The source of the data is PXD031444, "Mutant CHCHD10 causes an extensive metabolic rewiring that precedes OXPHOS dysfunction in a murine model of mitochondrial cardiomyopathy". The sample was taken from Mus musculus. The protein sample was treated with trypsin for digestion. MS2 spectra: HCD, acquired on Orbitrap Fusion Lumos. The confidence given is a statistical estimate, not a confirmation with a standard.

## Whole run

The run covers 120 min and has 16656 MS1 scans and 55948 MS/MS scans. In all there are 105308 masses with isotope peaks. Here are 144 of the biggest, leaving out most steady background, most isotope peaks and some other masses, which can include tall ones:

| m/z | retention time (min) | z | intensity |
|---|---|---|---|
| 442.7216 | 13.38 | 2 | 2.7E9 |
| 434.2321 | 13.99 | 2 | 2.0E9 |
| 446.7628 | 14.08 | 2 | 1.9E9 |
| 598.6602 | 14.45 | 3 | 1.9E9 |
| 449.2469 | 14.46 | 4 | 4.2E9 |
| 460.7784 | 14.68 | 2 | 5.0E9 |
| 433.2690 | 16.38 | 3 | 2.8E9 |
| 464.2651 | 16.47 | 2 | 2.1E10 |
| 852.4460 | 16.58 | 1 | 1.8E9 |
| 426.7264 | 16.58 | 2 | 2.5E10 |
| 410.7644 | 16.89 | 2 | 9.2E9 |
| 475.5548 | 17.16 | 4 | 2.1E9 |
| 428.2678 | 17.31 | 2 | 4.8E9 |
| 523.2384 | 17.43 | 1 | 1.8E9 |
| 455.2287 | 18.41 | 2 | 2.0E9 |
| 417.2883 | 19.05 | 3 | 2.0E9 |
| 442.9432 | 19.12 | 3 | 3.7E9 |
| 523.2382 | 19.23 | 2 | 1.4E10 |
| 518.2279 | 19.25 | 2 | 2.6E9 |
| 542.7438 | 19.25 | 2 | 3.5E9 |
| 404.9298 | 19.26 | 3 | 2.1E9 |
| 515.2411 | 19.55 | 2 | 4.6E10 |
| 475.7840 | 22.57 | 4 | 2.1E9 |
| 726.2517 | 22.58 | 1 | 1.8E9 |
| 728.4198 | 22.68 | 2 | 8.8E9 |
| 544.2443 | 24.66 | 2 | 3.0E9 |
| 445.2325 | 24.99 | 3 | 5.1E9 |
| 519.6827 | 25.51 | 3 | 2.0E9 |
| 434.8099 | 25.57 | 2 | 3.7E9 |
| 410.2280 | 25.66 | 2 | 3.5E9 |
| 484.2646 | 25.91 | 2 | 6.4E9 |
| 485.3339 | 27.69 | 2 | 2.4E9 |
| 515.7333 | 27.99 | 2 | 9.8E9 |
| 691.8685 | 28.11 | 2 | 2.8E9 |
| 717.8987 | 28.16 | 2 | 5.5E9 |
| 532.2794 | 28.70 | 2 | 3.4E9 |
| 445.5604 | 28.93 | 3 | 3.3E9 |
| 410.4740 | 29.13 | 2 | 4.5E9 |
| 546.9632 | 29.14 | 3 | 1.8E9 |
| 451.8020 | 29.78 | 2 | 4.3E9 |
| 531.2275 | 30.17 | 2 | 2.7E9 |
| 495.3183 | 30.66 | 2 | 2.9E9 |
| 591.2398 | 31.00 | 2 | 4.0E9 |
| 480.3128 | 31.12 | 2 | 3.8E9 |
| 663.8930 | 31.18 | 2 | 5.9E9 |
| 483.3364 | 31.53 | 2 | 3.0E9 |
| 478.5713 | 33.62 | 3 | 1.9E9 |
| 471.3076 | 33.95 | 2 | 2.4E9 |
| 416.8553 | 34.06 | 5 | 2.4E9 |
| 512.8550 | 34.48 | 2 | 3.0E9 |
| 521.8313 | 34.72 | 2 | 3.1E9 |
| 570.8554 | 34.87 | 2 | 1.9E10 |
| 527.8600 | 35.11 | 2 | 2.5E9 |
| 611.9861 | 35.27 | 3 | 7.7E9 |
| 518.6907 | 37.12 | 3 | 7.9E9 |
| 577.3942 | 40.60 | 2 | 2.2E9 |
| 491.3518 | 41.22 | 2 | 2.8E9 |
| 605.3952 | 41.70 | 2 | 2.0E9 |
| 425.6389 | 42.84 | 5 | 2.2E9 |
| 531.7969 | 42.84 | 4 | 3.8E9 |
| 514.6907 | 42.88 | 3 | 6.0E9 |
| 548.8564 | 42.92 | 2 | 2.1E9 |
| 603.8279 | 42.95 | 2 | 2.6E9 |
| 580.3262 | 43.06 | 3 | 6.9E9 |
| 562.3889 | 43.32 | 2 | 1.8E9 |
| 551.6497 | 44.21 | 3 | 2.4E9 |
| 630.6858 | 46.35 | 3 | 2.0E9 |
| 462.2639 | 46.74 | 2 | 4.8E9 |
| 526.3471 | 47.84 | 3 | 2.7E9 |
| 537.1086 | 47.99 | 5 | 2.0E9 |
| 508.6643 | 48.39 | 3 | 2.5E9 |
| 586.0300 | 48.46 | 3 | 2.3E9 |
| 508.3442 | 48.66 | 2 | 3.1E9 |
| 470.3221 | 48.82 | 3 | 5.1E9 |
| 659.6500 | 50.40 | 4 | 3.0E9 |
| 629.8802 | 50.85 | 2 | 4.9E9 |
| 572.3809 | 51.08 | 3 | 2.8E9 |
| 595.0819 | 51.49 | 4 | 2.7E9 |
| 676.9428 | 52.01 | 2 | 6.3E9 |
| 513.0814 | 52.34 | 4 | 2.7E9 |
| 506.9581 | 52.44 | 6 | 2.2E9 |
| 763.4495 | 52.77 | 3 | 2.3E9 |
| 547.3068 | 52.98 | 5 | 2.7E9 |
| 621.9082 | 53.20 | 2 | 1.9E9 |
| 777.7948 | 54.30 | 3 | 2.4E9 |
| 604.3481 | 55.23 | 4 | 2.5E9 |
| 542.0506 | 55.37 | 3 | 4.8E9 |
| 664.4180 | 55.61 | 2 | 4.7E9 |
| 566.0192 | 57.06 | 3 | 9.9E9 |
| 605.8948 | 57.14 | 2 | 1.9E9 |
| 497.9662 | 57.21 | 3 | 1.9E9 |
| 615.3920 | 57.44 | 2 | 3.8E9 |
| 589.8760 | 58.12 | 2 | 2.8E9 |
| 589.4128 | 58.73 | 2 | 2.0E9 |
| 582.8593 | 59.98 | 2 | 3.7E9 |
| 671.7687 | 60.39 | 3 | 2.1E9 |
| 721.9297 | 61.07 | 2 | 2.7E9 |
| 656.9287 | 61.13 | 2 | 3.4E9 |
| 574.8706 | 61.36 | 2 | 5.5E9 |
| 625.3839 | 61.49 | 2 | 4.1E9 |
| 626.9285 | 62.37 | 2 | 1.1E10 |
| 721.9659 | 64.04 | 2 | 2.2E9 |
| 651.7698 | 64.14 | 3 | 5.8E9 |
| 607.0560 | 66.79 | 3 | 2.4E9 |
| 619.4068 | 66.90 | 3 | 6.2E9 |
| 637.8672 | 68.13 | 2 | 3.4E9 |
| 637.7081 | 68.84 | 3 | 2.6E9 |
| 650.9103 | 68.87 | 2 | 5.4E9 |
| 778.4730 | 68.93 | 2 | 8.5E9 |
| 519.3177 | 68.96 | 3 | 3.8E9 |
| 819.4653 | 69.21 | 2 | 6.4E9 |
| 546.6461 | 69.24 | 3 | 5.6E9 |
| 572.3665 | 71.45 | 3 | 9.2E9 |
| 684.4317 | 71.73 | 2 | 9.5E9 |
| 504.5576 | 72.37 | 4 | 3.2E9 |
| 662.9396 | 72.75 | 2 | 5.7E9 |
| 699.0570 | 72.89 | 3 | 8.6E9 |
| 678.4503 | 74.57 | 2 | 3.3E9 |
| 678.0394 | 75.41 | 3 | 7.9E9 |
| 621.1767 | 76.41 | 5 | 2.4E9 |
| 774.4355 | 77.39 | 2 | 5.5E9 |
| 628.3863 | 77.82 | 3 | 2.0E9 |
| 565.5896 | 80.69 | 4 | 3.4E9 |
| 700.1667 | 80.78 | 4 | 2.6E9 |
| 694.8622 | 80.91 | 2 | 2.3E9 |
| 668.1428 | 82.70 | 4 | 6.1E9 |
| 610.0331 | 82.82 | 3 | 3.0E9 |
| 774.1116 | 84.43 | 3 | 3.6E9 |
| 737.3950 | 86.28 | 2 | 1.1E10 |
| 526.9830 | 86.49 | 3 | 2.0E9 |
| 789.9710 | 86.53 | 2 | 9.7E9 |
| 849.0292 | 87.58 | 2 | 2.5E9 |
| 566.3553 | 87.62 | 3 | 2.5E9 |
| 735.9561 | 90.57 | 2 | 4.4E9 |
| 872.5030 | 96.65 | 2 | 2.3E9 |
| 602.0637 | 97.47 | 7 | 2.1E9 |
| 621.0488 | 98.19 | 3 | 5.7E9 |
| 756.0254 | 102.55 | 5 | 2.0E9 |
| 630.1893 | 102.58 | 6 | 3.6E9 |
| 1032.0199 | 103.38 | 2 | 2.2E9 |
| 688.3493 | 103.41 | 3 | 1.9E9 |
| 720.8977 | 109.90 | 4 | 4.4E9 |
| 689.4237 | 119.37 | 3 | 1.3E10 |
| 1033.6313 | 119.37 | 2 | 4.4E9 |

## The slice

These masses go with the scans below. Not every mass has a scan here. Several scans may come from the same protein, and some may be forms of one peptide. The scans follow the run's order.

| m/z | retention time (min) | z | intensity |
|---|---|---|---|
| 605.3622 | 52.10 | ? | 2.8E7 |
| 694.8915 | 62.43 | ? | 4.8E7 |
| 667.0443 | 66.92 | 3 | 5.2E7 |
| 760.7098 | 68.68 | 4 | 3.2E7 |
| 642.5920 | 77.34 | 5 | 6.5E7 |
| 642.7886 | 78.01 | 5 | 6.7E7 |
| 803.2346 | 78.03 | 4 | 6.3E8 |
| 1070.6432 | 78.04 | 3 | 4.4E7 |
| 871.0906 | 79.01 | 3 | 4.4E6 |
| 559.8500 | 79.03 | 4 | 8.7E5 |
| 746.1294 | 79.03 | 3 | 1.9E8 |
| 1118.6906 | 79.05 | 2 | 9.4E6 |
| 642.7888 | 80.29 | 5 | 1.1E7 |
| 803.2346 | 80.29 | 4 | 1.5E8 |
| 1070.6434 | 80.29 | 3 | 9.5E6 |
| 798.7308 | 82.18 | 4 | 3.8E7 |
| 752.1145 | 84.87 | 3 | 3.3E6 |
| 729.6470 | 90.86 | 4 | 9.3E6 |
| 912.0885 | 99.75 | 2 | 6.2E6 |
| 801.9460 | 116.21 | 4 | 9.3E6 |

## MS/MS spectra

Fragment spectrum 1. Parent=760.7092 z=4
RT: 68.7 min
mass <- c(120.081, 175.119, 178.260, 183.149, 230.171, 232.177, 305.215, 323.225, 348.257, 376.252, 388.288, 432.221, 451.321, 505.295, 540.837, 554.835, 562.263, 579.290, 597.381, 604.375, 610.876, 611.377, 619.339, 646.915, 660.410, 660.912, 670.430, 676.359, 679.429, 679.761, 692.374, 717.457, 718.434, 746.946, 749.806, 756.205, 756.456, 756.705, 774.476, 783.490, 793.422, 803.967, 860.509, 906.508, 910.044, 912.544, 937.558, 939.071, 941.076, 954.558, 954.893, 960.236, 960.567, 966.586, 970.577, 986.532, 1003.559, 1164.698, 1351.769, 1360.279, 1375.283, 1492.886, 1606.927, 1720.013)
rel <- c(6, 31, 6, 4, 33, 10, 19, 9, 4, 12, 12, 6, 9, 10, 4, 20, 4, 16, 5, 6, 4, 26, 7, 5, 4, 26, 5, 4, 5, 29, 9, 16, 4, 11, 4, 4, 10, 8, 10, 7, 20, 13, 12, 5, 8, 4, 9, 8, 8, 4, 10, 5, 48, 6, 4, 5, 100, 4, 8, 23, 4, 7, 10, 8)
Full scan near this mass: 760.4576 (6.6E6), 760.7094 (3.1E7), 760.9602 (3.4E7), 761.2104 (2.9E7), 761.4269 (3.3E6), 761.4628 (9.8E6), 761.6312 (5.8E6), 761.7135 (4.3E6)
Potential peptides:
* (+304.21)-AENGK(+304.21)LVINGK(+304.21)PITIFQER	99%
Fragment assignments:
y8+	1003.56
y1+	175.12
b11+++	679.76
b7++	660.91
b6++	611.38
y6+	793.42
b5++	554.84
whole tag	305.22
b8++	717.46
y4+	579.29
y11++	803.97
y12++	860.51
b1+	376.25
y10++	746.95
y11+	1606.93
b9++	774.48
p-NH3++++	756.46
b2+	505.30
y5+	692.37
y13++	910.04
y12+	1720.01
p-NH3++++ isotope	756.71
b14+++	783.49
b3+	619.34
y10+	1492.89
y3+	432.22
imm. F	120.08
y14++	966.59
internal NGK(+304.21)	604.38
y7+	906.51
y8-NH3+	986.53
b4+	676.36
b13+++	749.81
a1+	348.26
p-H2O++++	756.21
y9++	718.43
y4-NH3+	562.26

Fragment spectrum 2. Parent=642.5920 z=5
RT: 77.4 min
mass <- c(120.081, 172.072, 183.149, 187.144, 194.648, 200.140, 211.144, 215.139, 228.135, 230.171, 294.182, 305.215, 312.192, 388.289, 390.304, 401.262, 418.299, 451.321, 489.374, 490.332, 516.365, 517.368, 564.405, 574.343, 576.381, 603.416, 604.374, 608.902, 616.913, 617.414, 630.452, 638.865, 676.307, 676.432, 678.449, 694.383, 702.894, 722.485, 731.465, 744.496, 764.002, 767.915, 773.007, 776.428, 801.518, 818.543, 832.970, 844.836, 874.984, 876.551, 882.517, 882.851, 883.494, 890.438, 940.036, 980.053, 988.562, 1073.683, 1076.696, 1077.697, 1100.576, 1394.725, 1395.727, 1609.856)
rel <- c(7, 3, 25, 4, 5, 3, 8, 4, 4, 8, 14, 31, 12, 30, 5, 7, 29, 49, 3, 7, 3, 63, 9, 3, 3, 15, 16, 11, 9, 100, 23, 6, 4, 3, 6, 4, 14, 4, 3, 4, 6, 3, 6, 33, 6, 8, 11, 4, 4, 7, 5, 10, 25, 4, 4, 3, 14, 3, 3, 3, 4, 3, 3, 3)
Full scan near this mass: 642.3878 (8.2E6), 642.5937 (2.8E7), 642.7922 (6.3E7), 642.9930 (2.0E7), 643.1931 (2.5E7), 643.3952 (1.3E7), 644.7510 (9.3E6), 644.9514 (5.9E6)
Potential peptides:
* (+304.21)-LVINGK(+304.21)PITIFQERDPTNIK(+304.21)	99%
Fragment assignments:
b6++	617.41
b2+	517.37
y1+	451.32
y10++	776.43
whole tag	305.22
b1+	418.30
y12++	883.49
internal PI-CO	183.15
b3+	630.45
internal NGK(+304.21)	604.37
internal PIT-H2O	294.18
y14++	988.56
y9++	702.89
internal PIT	312.19
y11++	832.97
b6-NH3++	608.90
b18+++ isotope	882.85
y2+	564.41
internal PI	211.14
y5+	876.55
internal GK(+304.21)	490.33
imm. F	120.08
b9-H2O++	764.00
b5+	801.52
y3+	678.45
y8++	638.87
b9++	773.01
a1+	390.30
b18+++	882.52
b8++	722.49
y13++	940.04
y9-NH3++	694.38
internal IN	228.14
internal IT-CO	187.14
b4+	744.50
internal IT	215.14
y12-NH3++	874.98
y14-NH3++	980.05
y10-NH3++	767.92
internal IN-CO	200.14
internal NG	172.07
a2+	489.37
y7++	574.34

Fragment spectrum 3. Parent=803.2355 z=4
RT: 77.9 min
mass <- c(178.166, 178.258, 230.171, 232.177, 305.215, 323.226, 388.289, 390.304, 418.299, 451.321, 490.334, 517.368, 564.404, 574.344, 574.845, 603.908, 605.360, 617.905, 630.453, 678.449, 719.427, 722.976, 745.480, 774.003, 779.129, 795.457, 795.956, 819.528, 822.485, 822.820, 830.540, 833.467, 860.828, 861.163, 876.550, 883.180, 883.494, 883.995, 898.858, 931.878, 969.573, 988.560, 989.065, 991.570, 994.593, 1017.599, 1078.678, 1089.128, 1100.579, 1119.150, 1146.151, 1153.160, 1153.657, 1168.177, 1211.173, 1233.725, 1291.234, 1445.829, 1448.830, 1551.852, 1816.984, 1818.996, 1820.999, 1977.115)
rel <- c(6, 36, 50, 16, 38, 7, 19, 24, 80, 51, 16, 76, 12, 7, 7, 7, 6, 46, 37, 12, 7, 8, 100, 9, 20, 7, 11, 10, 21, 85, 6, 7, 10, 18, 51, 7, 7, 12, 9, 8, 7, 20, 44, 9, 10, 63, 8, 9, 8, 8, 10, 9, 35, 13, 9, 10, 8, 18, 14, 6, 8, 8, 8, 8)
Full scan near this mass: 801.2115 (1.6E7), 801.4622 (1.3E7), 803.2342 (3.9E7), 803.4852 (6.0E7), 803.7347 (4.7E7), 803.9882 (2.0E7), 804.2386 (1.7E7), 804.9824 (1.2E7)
Against scan 2, the neutral mass is about 0.99 Da heavier. Shared peaks include scan 2's b3+, y1+, y2+, y3+, y5+, y7++, y12++ and y14++. Shifted by that mass, divided by the ion's charge: that scan's b4+ to 745.48, b6++ to 617.91, b8++ to 722.98.
Potential peptides:
* (+304.21)-LVIN(+0.98)GK(+304.21)PITIFQERDPTNIK(+304.21)	99%
Fragment assignments:
b4+	745.48
b1+	418.30
b2+	517.37
y5+	876.55
y1+	451.32
b6++	617.91
y14++ isotope	989.07
whole tag	305.22
b3+	630.45
a1+	390.30
y16+++	822.49
y14++	988.56
y17+++ isotope	861.16
internal GK(+304.21)	490.33
y3+	678.45
y2+	564.40
y12++ isotope	884.00
y17+++	860.83
y6+	991.57
b8++	722.98
y7++ isotope	574.85
y7++	574.34
y12++	883.49
internal N(+0.98)GK(+304.21)	605.36
y10+	1551.85

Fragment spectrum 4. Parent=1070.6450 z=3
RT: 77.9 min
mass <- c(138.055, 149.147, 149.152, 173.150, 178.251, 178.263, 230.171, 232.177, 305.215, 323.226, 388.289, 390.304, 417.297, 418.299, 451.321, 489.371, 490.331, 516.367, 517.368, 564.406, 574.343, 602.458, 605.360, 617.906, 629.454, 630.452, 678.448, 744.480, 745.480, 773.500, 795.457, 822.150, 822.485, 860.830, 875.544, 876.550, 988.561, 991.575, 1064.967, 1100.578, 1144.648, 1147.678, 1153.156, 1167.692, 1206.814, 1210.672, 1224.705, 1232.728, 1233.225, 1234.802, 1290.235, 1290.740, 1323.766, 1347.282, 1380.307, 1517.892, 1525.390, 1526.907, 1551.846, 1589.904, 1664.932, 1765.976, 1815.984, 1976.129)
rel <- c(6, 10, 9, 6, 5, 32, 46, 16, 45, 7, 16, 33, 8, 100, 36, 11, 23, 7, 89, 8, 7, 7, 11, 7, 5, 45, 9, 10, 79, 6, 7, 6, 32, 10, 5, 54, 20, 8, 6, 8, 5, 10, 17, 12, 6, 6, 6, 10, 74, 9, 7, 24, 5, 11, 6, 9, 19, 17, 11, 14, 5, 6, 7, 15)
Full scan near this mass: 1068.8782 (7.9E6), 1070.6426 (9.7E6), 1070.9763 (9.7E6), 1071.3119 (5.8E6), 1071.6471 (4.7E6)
Same neutral mass as scan 3, at another charge and at about the same time. Recurring here: that scan's y2+, y3+, y5+, y6+, y7++, y10+, y14++ and y17+++.
Potential peptides:
* (+304.21)-LVIN(+0.98)GK(+304.21)PITIFQERDPTNIK(+304.21)	99%
Fragment assignments:
b1+	418.30
b2+	517.37
b4+	745.48
y16++	1233.23
y5+	876.55
whole tag	305.22
b3+	630.45
y1+	451.32
a1+	390.30
y17++	1290.74
internal GK(+304.21)	490.33
y14++	988.56
y14+	1976.13
b15++	1167.69
y10+	1551.85
internal N(+0.98)GK(+304.21)	605.36
a2+	489.37
y18++	1347.28
y7+	1147.68
y17+++	860.83
y3+	678.45
b6+	1234.80
y2+	564.41
y6+	991.58
y7++	574.34
b6++	617.91
a3+	602.46
y12+	1765.98
y16-NH3++	1224.71
b9++	773.50
b19++	1380.31
p-NH3+++	1064.97
a6+	1206.81
b18++	1323.77
y11+	1664.93

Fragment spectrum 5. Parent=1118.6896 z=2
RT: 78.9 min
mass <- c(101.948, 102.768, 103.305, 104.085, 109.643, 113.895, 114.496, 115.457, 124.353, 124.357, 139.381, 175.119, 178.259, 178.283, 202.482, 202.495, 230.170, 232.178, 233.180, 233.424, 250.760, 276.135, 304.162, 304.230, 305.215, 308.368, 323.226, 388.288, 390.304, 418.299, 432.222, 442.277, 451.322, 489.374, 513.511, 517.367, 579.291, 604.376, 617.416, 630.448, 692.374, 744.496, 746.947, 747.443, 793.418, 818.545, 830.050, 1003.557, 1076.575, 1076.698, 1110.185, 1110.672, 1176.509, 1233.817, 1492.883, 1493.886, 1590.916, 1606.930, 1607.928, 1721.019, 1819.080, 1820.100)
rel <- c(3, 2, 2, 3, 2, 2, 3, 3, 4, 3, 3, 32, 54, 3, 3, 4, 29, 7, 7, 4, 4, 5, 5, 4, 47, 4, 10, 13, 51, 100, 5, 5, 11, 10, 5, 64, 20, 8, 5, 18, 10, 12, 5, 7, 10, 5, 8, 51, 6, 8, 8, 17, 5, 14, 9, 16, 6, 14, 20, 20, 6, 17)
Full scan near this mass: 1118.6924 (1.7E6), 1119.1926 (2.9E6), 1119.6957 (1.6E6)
Relative to scan 1, the neutral mass is about 803.44 Da lighter. Recurring here: that scan's y3+, y4+, y5+, y6+, y8+, y10+, y10++ and y11+.
Potential peptides:
* (+304.21)-LVINGK(+304.21)PITIFQER	99%
Fragment assignments:
b1+	418.30
b2+	517.37
y8+	1003.56
a1+	390.30
whole tag	305.22
y1+	175.12
y4+	579.29
y11+ isotope	1607.93
b3+	630.45
y10+ isotope	1493.89
b6+	1233.82
y11+	1606.93
b4+	744.50
a2+	489.37
y5+	692.37
y6+	793.42
y10+	1492.88
p-NH3++	1110.19
internal NGK(+304.21)	604.38
y10++ isotope	747.44
y13+	1819.08
y10++	746.95
y3+	432.22
y2+	304.16
internal FQ	276.14

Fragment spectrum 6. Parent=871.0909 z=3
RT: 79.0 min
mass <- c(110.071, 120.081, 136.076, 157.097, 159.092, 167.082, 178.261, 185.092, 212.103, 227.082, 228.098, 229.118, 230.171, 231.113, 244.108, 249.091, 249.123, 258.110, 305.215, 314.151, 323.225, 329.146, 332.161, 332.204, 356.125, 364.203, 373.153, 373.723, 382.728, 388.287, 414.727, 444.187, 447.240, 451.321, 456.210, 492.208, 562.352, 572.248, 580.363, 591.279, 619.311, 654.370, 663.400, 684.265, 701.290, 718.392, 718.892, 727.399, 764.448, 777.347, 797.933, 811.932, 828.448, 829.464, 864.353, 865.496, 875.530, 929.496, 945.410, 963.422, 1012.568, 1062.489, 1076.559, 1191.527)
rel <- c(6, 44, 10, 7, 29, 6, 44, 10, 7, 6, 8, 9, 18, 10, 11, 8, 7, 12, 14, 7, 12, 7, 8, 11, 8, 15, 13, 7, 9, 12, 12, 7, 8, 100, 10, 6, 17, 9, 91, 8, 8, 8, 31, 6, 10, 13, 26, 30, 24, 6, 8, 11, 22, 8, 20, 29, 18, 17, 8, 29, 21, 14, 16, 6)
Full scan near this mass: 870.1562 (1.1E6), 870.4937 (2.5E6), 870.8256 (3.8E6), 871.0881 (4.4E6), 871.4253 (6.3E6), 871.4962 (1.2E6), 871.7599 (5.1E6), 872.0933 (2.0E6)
Potential peptides:
* WGEAGAEYVVESTGVFTTM(+15.99)EK(+304.21)	99%
Fragment assignments:
y1+	451.32
y2+	580.36
imm. F	120.08
y3-CH4SO+	663.40
y3+	727.40
b9+	963.42
imm. W	159.09
y5-CH4SO+	865.50
y4-CH4SO+	764.45
y4+	828.45
y6-CH4SO+	1012.57
b8+	864.35
y5+	929.50
y2-H2O+	562.35
y6+	1076.56
y3++	364.20
whole tag	305.22
b10+	1062.49
b3+	373.15
internal GEA	258.11
y4++	414.73
b2+	244.11
y3-CH4SO++	332.20
imm. Y	136.08
b7+	701.29
internal FT-H2O	231.11
internal VE	229.12
b6+	572.25
y4-CH4SO++	382.73
internal TM(+15.99)	249.09
b9-H2O+	945.41
b4+	444.19
internal FT	249.12
internal EAGA	329.15
internal GV	157.10
b11+	1191.53

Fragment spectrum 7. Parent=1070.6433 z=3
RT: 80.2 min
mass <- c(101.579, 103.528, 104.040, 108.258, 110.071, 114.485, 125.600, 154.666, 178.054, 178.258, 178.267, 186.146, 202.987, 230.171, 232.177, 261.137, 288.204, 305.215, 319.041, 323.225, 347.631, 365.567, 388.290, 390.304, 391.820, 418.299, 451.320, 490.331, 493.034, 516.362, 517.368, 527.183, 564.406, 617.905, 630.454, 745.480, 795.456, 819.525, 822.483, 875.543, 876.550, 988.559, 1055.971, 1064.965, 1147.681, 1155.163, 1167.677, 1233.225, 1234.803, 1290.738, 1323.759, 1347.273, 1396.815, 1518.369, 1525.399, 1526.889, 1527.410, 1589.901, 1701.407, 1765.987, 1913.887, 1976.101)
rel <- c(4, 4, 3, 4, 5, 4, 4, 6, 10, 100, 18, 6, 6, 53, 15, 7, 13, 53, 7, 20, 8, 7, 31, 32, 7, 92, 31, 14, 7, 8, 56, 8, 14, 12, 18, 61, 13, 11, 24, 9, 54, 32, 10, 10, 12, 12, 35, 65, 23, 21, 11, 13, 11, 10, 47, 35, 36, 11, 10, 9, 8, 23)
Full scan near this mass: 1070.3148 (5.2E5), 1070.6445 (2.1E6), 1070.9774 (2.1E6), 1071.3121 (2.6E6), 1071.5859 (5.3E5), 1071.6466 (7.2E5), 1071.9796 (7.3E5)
The same neutral mass as scan 3, in a different charge state, but 2 min later. The peaks in common include that scan's b2+, b3+, b4+, b6++, y1+, y2+, y5+ and y14++.
Potential peptides:
* (+304.21)-LVIN(+0.98)GK(+304.21)PITIFQERDPTNIK(+304.21)	99%
Fragment assignments:
b1+	418.30
y16++	1233.23
b4+	745.48
b2+	517.37
y5+	876.55
whole tag	305.22
a1+	390.30
y14++	988.56
y1+	451.32
y14+	1976.10
b6+	1234.80
y17++	1290.74
b3+	630.45
internal GK(+304.21)	490.33
y2+	564.41
y18++	1347.27
y7+	1147.68
b6++	617.91
b18++	1323.76
y19++	1396.82
p-NH3+++	1064.97
y12+	1765.99

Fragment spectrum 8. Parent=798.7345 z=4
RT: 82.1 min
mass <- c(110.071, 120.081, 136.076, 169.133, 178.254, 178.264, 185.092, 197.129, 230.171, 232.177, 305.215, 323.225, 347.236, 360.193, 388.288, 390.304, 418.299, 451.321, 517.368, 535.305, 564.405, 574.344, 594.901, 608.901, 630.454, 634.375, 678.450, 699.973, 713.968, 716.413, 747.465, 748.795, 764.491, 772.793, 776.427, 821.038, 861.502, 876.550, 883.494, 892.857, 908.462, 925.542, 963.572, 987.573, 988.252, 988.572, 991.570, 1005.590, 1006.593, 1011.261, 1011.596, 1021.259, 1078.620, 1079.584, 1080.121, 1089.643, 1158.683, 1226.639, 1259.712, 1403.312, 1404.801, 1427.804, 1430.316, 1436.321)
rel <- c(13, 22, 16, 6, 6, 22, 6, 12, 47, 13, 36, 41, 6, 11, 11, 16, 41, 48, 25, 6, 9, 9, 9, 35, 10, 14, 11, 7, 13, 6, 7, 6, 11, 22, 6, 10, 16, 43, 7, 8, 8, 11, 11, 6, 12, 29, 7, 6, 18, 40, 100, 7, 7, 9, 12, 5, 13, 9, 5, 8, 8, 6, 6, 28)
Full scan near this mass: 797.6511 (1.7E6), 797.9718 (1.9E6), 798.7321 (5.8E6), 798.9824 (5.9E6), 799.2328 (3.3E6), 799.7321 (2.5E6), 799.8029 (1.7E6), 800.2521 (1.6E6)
Relative to scan 2, this peptide measures about 17.01 Da lighter. Shared peaks include that scan's y1+, y2+, y3+, y5+, y7++, y10++, y12++ and y14++. Shifted by that mass, divided by the ion's charge: that scan's b6++ to 608.90, b8++ to 713.97, b9++ to 764.49.
Potential peptides:
* (+304.21)-LVIN(-17.03)GK(+304.21)PITIFQERDPTNIK(+304.21)	75%
Fragment assignments:
y1+	451.32
y5+	876.55
b1+	418.30
whole tag	305.22
b6++	608.90
y14++	988.57
b2+	517.37
imm. F	120.08
b15+++	772.79
a1+	390.30
b15++	1158.68
b8++	713.97
y19+++	925.54
y3+	678.45
b9++	764.49
b10++	821.04
b3+	630.45
y7++	574.34
y2+	564.41
y6+	991.57
y12++	883.49
y10++	776.43

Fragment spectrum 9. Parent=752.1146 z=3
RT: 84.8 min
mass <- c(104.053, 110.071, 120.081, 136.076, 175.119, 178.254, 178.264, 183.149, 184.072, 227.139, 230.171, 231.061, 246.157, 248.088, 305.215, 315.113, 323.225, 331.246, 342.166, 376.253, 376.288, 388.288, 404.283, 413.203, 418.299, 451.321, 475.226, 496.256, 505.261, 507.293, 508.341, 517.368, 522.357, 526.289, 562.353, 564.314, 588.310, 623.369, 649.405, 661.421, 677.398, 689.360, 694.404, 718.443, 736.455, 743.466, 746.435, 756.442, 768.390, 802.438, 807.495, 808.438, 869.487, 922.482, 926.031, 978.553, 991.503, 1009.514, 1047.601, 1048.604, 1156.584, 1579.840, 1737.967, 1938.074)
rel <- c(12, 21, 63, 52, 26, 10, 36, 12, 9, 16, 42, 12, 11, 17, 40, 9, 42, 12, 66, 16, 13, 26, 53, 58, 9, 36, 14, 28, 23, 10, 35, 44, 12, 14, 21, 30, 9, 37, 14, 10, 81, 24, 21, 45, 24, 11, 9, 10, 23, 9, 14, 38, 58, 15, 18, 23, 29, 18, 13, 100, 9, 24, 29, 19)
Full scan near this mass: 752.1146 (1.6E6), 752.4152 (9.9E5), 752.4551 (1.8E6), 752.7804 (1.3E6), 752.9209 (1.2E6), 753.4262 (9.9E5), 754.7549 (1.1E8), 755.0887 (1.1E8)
Potential peptides:
* (+304.21)-VIPELNGK(+304.21)LTGMAFR	90%
Fragment assignments:
imm. F	120.08
y13++	869.49
b1+	404.28
b2+	517.37
whole tag	305.22
y13+	1737.97
y1+	175.12
y14++	926.03
a1+	376.29
imm. M	104.05
b4+	743.47
y11++	756.44
p-NH3+++	746.44

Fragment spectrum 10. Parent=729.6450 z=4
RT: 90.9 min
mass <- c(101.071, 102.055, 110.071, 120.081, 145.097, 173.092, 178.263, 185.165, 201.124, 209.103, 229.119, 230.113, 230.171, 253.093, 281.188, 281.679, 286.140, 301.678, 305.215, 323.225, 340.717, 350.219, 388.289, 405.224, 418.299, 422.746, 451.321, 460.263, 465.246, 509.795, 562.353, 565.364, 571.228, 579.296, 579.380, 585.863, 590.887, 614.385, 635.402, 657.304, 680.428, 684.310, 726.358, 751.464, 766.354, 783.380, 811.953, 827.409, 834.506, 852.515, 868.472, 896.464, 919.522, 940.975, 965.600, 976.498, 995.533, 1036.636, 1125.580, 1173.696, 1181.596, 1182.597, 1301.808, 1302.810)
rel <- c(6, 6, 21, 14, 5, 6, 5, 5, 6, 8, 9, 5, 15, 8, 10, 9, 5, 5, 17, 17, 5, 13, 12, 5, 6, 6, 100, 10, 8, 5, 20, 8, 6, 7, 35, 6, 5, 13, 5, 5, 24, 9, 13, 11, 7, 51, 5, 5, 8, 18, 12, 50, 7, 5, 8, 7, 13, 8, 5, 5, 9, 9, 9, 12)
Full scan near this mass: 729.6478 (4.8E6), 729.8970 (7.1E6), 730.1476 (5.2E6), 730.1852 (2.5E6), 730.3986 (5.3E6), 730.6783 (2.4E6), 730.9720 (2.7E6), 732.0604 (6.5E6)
Potential peptides:
* VIHDNFGIVEGLM(+15.99)TTVHAITATQK(+304.21)	98%
Fragment assignments:
y1+	451.32
b7+	783.38
b8+	896.46
y2+	579.38
y3+	680.43
imm. H	110.07
y2-NH3+	562.35
y5+	852.52
whole tag	305.22
imm. F	120.08
b9+	995.53
b3+	350.22
b6+	726.36
a8+	868.47
y4+	751.46
b11+ isotope	1182.60
b11+	1181.60
internal VE	229.12
y2-NH3++	281.68
internal HD	253.09
b4+	465.25
y7+	1036.64
y6+	965.60
y5-H2O+	834.51
internal HA	209.10
b7-NH3+	766.35
internal TV	201.12
internal TA	173.09
imm. Q	101.07
imm. E	102.06
internal VEG	286.14
a2+	185.17
y3++	340.72
internal TQ	230.11
internal TA-CO	145.10
y8+	1173.70

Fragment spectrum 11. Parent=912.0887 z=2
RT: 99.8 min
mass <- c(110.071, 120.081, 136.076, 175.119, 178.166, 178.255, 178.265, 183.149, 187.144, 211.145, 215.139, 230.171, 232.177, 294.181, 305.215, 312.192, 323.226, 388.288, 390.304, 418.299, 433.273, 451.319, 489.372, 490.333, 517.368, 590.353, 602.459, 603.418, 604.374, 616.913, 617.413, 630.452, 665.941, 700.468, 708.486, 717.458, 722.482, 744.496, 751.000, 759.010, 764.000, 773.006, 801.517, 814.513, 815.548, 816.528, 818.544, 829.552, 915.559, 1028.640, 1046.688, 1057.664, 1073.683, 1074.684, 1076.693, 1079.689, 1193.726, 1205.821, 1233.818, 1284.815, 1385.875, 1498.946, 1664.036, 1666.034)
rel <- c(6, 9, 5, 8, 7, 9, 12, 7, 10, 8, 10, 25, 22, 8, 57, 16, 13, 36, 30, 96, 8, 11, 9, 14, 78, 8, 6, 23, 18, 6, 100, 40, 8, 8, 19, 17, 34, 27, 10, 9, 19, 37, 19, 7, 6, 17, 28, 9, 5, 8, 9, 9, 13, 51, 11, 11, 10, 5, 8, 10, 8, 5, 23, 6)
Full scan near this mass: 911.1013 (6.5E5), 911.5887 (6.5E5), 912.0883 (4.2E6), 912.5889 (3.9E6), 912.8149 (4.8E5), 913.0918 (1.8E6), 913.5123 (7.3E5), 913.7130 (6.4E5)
Relative to scan 5, the neutral mass is about 413.20 Da lighter. Shared peaks include that scan's b1+, b2+, b3+, b4+ and b6+. Moved by the same mass: scan 5's y8+ to 590.35 (y5+ here), y10+ to 1079.69 (y7+ here), y11+ to 1193.73 (y8+ here).
Potential peptides:
* (+304.21)-LVINGK(+304.21)PITIF	99%
Fragment assignments:
b6++	617.41
b1+	418.30
b2+	517.37
whole tag	305.22
b3+	630.45
b9++	773.01
b8++	722.48
a1+	390.30
b4+	744.50
b9-H2O++	764.00
b5+	801.52
internal NGK(+304.21)	604.37
internal INGK(+304.21)	717.46
internal PIT	312.19
internal GK(+304.21)	490.33
y7+	1079.69
y8+	1193.73
internal IT	215.14
internal IT-CO	187.14
a2+	489.37
imm. F	120.08
b10++	829.55
internal PI	211.15
internal GK(+304.21)PI	700.47
y5+	590.35
b7++	665.94
b6+	1233.82
internal PIT-H2O	294.18
internal PI-CO	183.15
a3+	602.46
a6+	1205.82

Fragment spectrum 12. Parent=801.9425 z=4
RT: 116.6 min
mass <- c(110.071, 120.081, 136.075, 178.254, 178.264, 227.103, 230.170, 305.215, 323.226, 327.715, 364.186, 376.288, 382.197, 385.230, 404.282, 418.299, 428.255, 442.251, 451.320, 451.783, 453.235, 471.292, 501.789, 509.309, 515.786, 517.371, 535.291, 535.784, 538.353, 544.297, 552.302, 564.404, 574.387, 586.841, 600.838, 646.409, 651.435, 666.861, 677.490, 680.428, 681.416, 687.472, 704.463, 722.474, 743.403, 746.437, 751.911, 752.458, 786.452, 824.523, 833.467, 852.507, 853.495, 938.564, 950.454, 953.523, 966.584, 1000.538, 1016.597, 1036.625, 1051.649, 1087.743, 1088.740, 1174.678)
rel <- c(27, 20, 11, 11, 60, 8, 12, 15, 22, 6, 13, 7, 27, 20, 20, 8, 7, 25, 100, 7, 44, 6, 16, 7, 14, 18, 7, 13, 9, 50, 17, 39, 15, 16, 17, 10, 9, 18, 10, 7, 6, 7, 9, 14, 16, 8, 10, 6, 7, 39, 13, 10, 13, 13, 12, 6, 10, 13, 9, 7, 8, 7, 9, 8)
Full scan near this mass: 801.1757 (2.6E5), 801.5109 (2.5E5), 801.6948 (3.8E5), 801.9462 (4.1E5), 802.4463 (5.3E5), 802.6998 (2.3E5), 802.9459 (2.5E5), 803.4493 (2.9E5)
Potential peptides:
* (+304.21)-VIHDNFGIVEGLMTTVHAITATQ(+0.98)K(+304.21)	95%
Fragment assignments:
y1+	451.32
b7++	544.30
imm. H	110.07
b5++	442.25
b1+	404.28
b4++	385.23
imm. F	120.08
b2+	517.37
b8++	600.84
b11++	743.40
whole tag	305.22
b6++	515.79
y5+	853.50
b7-NH3++	535.78
y6+	966.58
y8+	1174.68
a1+	376.29
b7-H2O++	535.29
b3++	327.72
y4+	752.46
y15++	953.52
y3+	681.42

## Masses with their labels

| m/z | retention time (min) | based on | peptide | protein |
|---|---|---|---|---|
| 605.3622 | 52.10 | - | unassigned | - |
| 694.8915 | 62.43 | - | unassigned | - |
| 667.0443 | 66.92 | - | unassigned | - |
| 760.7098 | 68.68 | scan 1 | (+304.21)-AENGK(+304.21)LVINGK(+304.21)PITIFQER | Gapdh |
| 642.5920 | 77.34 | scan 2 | (+304.21)-LVINGK(+304.21)PITIFQERDPTNIK(+304.21) | Gapdh |
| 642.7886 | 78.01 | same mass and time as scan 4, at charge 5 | (+304.21)-LVIN(+0.98)GK(+304.21)PITIFQERDPTNIK(+304.21) | Gapdh |
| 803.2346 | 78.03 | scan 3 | (+304.21)-LVIN(+0.98)GK(+304.21)PITIFQERDPTNIK(+304.21) | Gapdh |
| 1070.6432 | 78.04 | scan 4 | (+304.21)-LVIN(+0.98)GK(+304.21)PITIFQERDPTNIK(+304.21) | Gapdh |
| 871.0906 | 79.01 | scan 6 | WGEAGAEYVVESTGVFTTM(+15.99)EK(+304.21) | Gapdh |
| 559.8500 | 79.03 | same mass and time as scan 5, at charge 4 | (+304.21)-LVINGK(+304.21)PITIFQER | Gapdh |
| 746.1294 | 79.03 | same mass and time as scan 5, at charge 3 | (+304.21)-LVINGK(+304.21)PITIFQER | Gapdh |
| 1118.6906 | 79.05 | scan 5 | (+304.21)-LVINGK(+304.21)PITIFQER | Gapdh |
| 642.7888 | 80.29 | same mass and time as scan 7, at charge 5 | (+304.21)-LVIN(+0.98)GK(+304.21)PITIFQERDPTNIK(+304.21) | Gapdh |
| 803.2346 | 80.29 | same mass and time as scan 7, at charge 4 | (+304.21)-LVIN(+0.98)GK(+304.21)PITIFQERDPTNIK(+304.21) | Gapdh |
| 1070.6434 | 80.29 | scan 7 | (+304.21)-LVIN(+0.98)GK(+304.21)PITIFQERDPTNIK(+304.21) | Gapdh |
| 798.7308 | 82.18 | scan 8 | (+304.21)-LVIN(-17.03)GK(+304.21)PITIFQERDPTNIK(+304.21) (uncertain) | Gapdh, if the peptide is right |
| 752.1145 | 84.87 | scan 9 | (+304.21)-VIPELNGK(+304.21)LTGMAFR | Gapdh |
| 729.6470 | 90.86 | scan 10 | VIHDNFGIVEGLM(+15.99)TTVHAITATQK(+304.21) | Gapdh |
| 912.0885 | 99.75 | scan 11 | (+304.21)-LVINGK(+304.21)PITIF | Gapdh |
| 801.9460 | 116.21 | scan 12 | (+304.21)-VIHDNFGIVEGLMTTVHAITATQ(+0.98)K(+304.21) | Gapdh |

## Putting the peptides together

- Scans 1, 2, 3, 4, 5, 6, 7, 9, 10, 11 and 12: 7 peptides of Glyceraldehyde-3-phosphate dehydrogenase (Gapdh, P16858). These scans cover residues 60-105, 161-184 and 218-232 of its 333 residues. Scan 8 may belong here too.